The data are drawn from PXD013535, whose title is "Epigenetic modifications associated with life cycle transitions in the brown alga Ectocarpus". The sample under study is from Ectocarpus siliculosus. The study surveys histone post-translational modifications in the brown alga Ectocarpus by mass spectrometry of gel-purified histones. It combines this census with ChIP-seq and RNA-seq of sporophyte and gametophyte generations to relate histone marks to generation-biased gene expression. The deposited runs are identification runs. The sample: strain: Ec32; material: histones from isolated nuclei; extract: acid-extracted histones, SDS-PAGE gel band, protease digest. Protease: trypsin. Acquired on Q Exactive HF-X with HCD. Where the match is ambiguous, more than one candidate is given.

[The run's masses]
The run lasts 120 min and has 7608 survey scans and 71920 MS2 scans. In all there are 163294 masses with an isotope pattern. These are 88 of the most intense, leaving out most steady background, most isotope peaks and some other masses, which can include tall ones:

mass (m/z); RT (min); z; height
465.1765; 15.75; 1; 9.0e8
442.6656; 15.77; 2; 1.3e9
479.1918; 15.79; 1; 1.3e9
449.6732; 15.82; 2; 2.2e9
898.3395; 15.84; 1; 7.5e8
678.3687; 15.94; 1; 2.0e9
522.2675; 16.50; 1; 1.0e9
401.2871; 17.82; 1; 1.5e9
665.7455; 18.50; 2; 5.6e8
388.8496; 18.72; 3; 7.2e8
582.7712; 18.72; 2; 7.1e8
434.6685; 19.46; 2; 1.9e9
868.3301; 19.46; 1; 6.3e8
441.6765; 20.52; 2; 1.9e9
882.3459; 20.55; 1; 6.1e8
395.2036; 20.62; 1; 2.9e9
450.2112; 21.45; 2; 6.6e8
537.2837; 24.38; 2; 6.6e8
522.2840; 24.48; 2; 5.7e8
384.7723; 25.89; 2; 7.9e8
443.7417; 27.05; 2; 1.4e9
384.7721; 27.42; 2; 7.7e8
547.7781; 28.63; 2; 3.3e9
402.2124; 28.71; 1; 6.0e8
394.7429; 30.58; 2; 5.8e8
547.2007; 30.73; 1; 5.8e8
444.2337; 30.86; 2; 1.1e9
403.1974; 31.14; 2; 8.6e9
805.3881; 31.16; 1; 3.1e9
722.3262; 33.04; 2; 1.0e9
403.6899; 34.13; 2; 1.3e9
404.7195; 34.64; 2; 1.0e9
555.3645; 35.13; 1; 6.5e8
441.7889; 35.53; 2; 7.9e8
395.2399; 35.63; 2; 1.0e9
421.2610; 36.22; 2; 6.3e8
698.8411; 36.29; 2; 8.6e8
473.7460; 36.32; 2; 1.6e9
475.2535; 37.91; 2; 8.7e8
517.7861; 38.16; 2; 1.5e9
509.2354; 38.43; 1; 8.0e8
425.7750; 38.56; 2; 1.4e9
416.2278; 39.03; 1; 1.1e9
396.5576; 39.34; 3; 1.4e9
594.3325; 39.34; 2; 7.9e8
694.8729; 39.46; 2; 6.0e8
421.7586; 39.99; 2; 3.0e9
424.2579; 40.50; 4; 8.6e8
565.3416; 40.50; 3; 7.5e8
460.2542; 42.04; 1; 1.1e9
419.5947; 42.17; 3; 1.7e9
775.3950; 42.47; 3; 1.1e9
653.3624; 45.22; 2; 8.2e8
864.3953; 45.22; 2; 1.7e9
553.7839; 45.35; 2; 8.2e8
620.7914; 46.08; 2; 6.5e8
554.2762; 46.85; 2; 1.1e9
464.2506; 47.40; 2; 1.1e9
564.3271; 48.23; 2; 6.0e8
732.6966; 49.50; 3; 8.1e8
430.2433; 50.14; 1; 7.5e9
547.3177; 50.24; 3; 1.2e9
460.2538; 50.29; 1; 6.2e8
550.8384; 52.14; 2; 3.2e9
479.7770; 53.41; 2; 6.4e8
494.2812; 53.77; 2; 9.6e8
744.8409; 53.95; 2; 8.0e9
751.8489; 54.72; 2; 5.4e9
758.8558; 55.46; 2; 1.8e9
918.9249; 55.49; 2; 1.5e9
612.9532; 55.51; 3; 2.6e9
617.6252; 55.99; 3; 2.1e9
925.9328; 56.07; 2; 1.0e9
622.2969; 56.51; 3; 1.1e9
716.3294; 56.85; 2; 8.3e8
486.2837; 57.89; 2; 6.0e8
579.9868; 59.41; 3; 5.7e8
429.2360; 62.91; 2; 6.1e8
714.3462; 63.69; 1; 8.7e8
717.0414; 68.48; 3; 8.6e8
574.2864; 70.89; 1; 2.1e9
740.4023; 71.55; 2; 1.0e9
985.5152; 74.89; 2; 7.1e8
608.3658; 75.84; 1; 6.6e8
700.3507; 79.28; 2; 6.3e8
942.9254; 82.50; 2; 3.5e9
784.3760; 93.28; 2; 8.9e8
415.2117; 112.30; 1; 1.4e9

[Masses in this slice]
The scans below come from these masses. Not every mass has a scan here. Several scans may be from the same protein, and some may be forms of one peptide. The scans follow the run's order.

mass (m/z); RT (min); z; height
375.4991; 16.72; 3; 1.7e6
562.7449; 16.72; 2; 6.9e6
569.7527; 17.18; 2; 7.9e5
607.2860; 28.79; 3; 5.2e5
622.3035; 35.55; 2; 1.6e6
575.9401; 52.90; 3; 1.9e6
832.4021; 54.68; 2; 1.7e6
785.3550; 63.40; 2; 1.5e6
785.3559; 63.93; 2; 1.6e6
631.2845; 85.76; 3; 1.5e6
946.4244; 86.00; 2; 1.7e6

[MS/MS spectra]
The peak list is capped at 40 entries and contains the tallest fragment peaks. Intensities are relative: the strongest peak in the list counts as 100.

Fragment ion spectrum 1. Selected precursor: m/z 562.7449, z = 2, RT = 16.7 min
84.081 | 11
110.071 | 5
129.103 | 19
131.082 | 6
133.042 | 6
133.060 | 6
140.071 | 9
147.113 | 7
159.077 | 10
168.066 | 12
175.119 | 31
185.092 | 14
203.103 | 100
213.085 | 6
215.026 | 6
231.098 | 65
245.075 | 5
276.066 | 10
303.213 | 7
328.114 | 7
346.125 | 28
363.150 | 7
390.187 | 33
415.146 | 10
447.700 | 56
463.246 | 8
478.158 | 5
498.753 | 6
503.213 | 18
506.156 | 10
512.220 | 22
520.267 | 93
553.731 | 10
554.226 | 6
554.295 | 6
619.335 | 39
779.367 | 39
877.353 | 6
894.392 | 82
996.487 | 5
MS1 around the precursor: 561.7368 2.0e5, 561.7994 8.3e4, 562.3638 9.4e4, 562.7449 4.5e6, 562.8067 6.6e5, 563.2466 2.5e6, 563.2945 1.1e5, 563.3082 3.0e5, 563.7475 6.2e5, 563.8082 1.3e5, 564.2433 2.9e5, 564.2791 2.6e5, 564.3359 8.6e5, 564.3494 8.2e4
Peak identities: imm. K-NH3 at 84.081, imm. C(cam) at 133.042, y1 at 175.119, a2 at 203.103, b2-H2O at 213.085, b2 at 231.098, internal ED at 245.075, internal DC(+57.02) at 276.066, y2 at 303.213, b3-H2O at 328.114, b3 at 346.125, y6^2 at 390.187, y7^2 at 447.700, y3 at 463.246, a4 at 478.158, y8-H2O^2 at 503.213, b4 at 506.156, y8^2 at 512.220, y4 at 520.267, y5 at 619.335, y6 at 779.367, y7 at 894.392
Possible peptides:
#1 TEDC(+57.02)VGC(+57.02)KR	0.99
From: Photosystem I iron-sulfur center (psaC, D1J7C7)

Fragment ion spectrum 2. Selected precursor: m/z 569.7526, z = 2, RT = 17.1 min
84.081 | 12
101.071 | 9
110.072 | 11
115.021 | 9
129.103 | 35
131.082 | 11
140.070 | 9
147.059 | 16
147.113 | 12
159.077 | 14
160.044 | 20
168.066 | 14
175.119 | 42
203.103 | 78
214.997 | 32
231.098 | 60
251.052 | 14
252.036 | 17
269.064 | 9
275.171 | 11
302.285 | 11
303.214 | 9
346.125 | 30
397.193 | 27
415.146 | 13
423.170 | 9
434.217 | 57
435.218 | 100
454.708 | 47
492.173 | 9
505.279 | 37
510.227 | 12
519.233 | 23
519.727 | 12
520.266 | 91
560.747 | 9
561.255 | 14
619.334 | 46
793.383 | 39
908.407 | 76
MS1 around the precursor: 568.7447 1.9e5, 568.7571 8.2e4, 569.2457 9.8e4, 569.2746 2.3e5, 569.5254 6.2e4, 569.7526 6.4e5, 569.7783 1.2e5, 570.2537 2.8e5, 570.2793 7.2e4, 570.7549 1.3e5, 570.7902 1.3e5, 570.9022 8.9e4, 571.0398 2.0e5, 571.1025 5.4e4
Relative to scan 1, the neutral mass is about 14.02 Da heavier. Shared peaks include scan 1's b2, b3, y1, y2, y4 and y5. Shifted by that mass, divided by the ion's charge: that scan's y6 to 793.383, y6^2 to 397.193, y7 to 908.407, y7^2 to 454.708, y8^2 to 519.233.
Peak identities: imm. K-NH3 at 84.081, y1 at 175.119, a2 at 203.103, b2 at 231.098, y2 at 303.214, b3 at 346.125, y6^2 at 397.193, y7^2 at 454.708, y8-H2O^2 at 510.227, y8^2 at 519.233, y4 at 520.266, prec-H2O^2 at 560.747, y5 at 619.334, y6 at 793.383, y7 at 908.407
Possible peptides:
#1 TEDC(+71.04)VGC(+57.02)KR	0.90
From: Photosystem I iron-sulfur center (psaC, D1J7C7)

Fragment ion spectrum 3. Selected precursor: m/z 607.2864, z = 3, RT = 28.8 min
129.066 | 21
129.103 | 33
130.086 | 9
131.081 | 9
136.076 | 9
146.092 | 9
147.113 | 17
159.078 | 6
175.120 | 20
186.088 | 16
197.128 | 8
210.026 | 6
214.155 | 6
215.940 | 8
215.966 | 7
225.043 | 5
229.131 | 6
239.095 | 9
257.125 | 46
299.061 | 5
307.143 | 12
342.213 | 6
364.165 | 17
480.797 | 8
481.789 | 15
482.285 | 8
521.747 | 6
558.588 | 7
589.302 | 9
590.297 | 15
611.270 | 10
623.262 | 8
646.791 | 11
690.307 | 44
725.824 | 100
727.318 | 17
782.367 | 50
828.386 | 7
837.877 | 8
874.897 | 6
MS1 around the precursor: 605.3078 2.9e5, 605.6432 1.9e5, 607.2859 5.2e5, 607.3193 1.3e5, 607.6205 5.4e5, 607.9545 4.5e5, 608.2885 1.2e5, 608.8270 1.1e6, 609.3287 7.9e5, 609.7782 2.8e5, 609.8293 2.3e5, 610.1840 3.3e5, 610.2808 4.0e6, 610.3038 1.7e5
Peak identities: b2 at 129.066, y1-H2O at 129.103, y1-NH3 at 130.086, internal AS-CO at 131.081, y1 at 147.113, internal AS at 159.078, internal GQ at 186.088, a3 at 229.131, b3 at 257.125, y2 at 307.143, y3 at 364.165, b12-H2O^2 at 590.297, y10^2 at 611.270, y5 at 623.262, y11^2 at 646.791, y12^2 at 690.307, y13^2 at 725.824, y14^2 at 782.367, y15-NH3^2 at 837.877
Possible peptides:
#1 AGQIASAPRTEDC(+57.02)VGC(+57.02)K	0.99
From: Photosystem I iron-sulfur center (psaC, D1J7C7)

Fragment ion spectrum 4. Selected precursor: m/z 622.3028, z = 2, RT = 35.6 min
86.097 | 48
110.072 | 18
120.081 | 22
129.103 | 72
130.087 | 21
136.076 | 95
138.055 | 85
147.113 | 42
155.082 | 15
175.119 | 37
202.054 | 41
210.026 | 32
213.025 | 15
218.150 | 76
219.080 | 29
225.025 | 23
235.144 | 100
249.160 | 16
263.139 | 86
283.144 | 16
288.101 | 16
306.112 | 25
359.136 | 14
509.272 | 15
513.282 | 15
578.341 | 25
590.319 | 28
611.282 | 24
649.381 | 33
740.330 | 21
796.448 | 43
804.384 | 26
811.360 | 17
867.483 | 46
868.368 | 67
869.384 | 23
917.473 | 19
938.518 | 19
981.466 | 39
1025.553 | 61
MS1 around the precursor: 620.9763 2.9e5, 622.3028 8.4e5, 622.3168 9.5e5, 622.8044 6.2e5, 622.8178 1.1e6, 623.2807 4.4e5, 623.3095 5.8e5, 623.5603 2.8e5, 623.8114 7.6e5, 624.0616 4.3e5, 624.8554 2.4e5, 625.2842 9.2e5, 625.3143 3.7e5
Peak identities: imm. L/I at 86.097, imm. Y at 136.076, a2 at 235.144, b2 at 263.139, y5 at 611.282, y6 at 740.330, y8-CH4SO at 804.384, y7 at 811.360, y9-CH4SO at 917.473, y9 at 981.466
Possible peptides:
#1 VYLGAETTRSM(+15.99)	0.99
From: Photosystem I iron-sulfur center (psaC, D1J7C7)

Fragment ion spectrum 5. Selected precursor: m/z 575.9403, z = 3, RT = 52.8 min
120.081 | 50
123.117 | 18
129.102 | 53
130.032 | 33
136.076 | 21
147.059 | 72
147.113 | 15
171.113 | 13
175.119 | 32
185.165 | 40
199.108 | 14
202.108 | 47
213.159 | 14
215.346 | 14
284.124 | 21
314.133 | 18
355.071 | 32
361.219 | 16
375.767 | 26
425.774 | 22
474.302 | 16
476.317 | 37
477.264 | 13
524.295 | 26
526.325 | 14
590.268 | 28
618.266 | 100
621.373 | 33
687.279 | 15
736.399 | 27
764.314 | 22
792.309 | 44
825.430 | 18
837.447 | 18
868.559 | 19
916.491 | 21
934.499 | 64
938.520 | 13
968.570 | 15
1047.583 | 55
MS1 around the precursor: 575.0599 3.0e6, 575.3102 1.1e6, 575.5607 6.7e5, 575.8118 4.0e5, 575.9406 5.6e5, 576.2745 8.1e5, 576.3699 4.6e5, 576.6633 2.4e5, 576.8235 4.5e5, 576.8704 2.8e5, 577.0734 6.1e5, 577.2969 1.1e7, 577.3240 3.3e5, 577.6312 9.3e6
Peak identities: imm. F at 120.081, y1 at 175.119, internal PTD at 314.133, y3 at 361.219, y4 at 474.302, y5 at 621.373, y6 at 736.399, a6 at 764.314, b6 at 792.309, y7 at 837.447, y8-H2O at 916.491, y8 at 934.499
Possible peptides:
#1 R(+14.02)C(+57.02)ETAC(+57.02)PTDFLSVR	0.99
From: Photosystem I iron-sulfur center (psaC, D1J7C7)

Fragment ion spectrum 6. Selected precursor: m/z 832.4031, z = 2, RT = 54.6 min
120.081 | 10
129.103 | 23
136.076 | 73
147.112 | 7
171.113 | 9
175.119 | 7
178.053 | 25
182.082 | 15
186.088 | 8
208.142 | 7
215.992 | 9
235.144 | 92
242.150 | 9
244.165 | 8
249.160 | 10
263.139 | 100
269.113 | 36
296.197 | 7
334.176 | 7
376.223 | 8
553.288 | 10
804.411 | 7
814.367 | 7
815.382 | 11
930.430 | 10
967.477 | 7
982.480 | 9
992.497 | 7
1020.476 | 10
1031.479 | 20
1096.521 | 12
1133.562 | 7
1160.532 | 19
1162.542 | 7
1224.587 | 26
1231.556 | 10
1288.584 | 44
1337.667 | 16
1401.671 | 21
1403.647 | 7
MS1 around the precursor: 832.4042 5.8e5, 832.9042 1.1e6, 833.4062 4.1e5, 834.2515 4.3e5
Relative to scan 4, this peptide measures about 420.20 Da heavier. Recurring here: scan 4's b2. Shifted by that mass: scan 4's y5 to 1031.479 (y9 here), y6 to 1160.532 (y10 here), y7 to 1231.556 (y11 here), y9 to 1401.671 (y13 here).
Peak identities: imm. Y at 136.076, internal LG at 171.113, y1 at 182.082, a2 at 235.144, internal LGA at 242.150, b2 at 263.139, y2 at 269.113, internal YLG at 334.176, b3 at 376.223, y8 at 930.430, y9 at 1031.479, y10-CH4SO at 1096.521, y10 at 1160.532, y12-CH4SO at 1224.587, y11 at 1231.556, y12 at 1288.584, y13-CH4SO at 1337.667, y13 at 1401.671
Possible peptides:
#1 VYLGAETTRSM(+15.99)GLSY	0.99
From: Photosystem I iron-sulfur center (psaC, D1J7C7)

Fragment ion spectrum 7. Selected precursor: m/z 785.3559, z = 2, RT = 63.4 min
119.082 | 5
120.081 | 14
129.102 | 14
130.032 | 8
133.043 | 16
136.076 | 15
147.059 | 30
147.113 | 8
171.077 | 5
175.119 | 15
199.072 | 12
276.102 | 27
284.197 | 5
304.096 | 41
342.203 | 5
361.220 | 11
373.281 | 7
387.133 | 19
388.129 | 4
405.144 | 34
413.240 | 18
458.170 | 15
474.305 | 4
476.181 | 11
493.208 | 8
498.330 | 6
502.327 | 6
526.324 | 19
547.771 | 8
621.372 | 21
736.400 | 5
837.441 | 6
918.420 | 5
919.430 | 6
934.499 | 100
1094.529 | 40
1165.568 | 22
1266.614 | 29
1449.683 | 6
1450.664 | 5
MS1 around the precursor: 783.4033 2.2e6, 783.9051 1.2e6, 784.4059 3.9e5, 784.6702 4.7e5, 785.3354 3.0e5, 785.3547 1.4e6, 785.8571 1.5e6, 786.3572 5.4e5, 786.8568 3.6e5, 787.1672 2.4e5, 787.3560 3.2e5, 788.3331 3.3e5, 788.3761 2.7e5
Relative to scan 5, this peptide measures about 156.10 Da lighter. Shared peaks include that scan's y1, y3, y4, y5, y6, y7 and y8.
Peak identities: imm. F at 120.081, imm. C(cam) at 133.043, a1 at 147.059, y1 at 175.119, a2 at 276.102, b2 at 304.096, y3 at 361.220, b3-H2O at 387.133, b3 at 405.144, b4-H2O at 458.170, y4 at 474.305, b4 at 476.181, y9^2 at 547.771, y5 at 621.372, y6 at 736.400, y7 at 837.441, y8 at 934.499, y9 at 1094.529, y10 at 1165.568, y11 at 1266.614
Possible peptides:
#1 C(+71.04)ETAC(+57.02)PTDFLSVR	0.75
From: Photosystem I iron-sulfur center (psaC, D1J7C7), if the peptide is right

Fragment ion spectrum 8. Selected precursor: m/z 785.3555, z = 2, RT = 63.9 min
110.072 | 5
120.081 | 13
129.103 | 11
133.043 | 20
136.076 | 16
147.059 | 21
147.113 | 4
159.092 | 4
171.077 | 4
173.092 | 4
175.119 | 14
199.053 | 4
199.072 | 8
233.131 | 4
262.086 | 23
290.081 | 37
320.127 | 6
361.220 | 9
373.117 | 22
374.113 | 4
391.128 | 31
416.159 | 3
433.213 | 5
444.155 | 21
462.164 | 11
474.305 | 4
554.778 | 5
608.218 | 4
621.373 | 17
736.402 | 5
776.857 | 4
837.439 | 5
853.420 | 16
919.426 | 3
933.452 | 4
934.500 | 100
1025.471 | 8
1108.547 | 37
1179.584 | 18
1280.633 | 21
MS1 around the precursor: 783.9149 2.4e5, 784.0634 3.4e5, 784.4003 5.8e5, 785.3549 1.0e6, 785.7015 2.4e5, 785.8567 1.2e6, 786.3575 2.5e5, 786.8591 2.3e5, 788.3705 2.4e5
Compared with scan 5, the neutral mass is about 156.10 Da lighter. Recurring here: that scan's y1, y3, y4, y5, y6 and y8.
Peak identities: imm. F at 120.081, a1 at 133.043, internal TA at 173.092, y1 at 175.119, a2 at 262.086, b2 at 290.081, y3 at 361.220, b3-H2O at 373.117, b3 at 391.128, b4-H2O at 444.155, b4 at 462.164, y4 at 474.305, y9^2 at 554.778, y5 at 621.373, y6 at 736.402, y8 at 934.500, y9 at 1108.547, y10 at 1179.584, y11 at 1280.633
Possible peptides:
#1 C(+57.02)ETAC(+71.04)PTDFLSVR	0.90
From: Photosystem I iron-sulfur center (psaC, D1J7C7)

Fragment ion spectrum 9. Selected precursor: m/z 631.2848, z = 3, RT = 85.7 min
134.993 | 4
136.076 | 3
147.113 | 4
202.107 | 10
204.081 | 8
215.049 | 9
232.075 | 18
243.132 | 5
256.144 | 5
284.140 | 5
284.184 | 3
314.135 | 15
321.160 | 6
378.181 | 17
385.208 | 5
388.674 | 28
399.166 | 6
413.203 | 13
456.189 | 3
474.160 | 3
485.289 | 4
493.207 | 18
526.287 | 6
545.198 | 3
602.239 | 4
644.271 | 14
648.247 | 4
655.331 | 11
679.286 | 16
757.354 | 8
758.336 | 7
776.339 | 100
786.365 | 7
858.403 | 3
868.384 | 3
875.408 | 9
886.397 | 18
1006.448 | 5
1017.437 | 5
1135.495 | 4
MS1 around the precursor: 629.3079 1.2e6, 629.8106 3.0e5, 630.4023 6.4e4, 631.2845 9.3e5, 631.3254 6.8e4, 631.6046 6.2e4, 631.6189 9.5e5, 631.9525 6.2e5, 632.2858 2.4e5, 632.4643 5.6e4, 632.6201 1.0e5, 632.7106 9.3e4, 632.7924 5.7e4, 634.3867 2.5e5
Peak identities: y1 at 147.113, a2 at 204.081, b2 at 232.075, internal LE at 243.132, internal PW-CO at 256.144, internal PW at 284.140, internal PTD at 314.135, y2 at 321.160, y3 at 378.181, y6^2 at 388.674, internal PWD at 399.166, internal PTDV at 413.203, internal PWDG at 456.189, y4 at 493.207, internal PTDVL at 526.287, b5 at 545.198, b6 at 644.271, internal PTDVLE at 655.331, y5 at 679.286, b7 at 757.354, y6-H2O at 758.336, y6 at 776.339, a8 at 858.403, b8-H2O at 868.384, y7 at 875.408, b8 at 886.397, y8 at 1006.448, b9 at 1017.437, y9 at 1135.495
Possible peptides:
#1 AC(+57.02)PTDVLEMVPWDGC(+71.04)K	0.90
From: Photosystem I iron-sulfur center (psaC, D1J7C7)

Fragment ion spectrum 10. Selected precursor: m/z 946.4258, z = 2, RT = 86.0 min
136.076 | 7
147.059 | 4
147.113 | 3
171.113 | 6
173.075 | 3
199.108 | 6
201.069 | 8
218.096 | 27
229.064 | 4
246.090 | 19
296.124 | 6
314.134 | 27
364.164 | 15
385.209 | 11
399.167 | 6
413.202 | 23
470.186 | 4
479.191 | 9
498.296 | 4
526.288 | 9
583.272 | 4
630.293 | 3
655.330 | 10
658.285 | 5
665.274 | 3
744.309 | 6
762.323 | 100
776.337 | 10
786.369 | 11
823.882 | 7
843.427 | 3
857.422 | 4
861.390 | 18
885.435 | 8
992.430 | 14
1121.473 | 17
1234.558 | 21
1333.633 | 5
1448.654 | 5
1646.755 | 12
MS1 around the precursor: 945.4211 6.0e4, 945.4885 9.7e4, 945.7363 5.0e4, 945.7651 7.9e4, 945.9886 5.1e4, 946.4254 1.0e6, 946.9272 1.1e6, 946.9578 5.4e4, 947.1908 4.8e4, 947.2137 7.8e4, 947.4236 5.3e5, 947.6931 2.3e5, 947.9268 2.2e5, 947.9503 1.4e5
Peak identities: y1 at 147.113, internal PT-CO at 171.113, internal PT at 199.108, a2 at 218.096, b2 at 246.090, internal PTD-H2O at 296.124, internal PTD at 314.134, y3 at 364.164, internal PWD at 399.167, internal PTDV at 413.202, y4 at 479.191, internal PTDVL at 526.288, a6 at 630.293, internal PTDVLE at 655.330, b6 at 658.285, y5 at 665.274, y6-H2O at 744.309, y6 at 762.323, y14^2 at 823.882, y7 at 861.390, y8 at 992.430, y9 at 1121.473, y10 at 1234.558, y11 at 1333.633, y12 at 1448.654, y14 at 1646.755
Possible peptides:
#1 AC(+71.04)PTDVLEMVPWDGC(+57.02)K	0.75
From: Photosystem I iron-sulfur center (psaC, D1J7C7), if the peptide is right

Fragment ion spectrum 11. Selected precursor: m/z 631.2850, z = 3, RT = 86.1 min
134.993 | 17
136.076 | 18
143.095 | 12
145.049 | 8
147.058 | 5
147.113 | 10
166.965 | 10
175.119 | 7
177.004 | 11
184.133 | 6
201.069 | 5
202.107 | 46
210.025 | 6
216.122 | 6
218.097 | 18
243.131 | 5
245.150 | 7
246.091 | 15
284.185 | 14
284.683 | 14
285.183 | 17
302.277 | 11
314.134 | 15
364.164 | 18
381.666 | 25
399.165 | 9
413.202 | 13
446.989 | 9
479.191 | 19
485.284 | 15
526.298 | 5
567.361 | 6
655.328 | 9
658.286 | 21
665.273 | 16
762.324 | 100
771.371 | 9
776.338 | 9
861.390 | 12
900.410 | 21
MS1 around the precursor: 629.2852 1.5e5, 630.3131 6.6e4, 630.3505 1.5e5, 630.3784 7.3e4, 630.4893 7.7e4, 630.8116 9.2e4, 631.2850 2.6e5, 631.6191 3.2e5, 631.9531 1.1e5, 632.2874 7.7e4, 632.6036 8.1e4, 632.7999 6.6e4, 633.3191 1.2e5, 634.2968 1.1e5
Peak identities: y1 at 147.113, a2 at 218.097, b2 at 246.091, internal PTD at 314.134, y3 at 364.164, y6^2 at 381.666, internal PWD at 399.165, internal PTDV at 413.202, y4 at 479.191, internal PTDVLE at 655.328, b6 at 658.286, y5 at 665.273, y6 at 762.324, b7 at 771.371, y7 at 861.390, b8 at 900.410
Possible peptides:
#1 AC(+71.04)PTDVLEMVPWDGC(+57.02)K	0.75
From: Photosystem I iron-sulfur center (psaC, D1J7C7), if the peptide is right

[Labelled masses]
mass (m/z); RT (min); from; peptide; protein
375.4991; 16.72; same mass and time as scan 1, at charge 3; TEDC(+57.02)VGC(+57.02)KR; psaC
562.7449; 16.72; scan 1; TEDC(+57.02)VGC(+57.02)KR; psaC
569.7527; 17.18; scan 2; TEDC(+71.04)VGC(+57.02)KR; psaC
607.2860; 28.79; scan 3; AGQIASAPRTEDC(+57.02)VGC(+57.02)K; psaC
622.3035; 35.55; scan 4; VYLGAETTRSM(+15.99); psaC
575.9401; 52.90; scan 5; R(+14.02)C(+57.02)ETAC(+57.02)PTDFLSVR; psaC
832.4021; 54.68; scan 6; VYLGAETTRSM(+15.99)GLSY; psaC
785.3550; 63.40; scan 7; C(+71.04)ETAC(+57.02)PTDFLSVR (uncertain); psaC, if the peptide is right
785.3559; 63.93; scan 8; C(+57.02)ETAC(+71.04)PTDFLSVR; psaC
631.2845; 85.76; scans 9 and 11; AC(+57.02)PTDVLEMVPWDGC(+71.04)K; psaC
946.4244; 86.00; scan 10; AC(+71.04)PTDVLEMVPWDGC(+57.02)K (uncertain); psaC, if the peptide is right

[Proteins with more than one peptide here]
- Scans 1, 2, 3, 4, 5, 6, 8 and 9: 7 peptides of Photosystem I iron-sulfur center (psaC, D1J7C7). These scans cover residues 20-81 of its 81 residues. Scans 7, 10 and 11 may belong here too.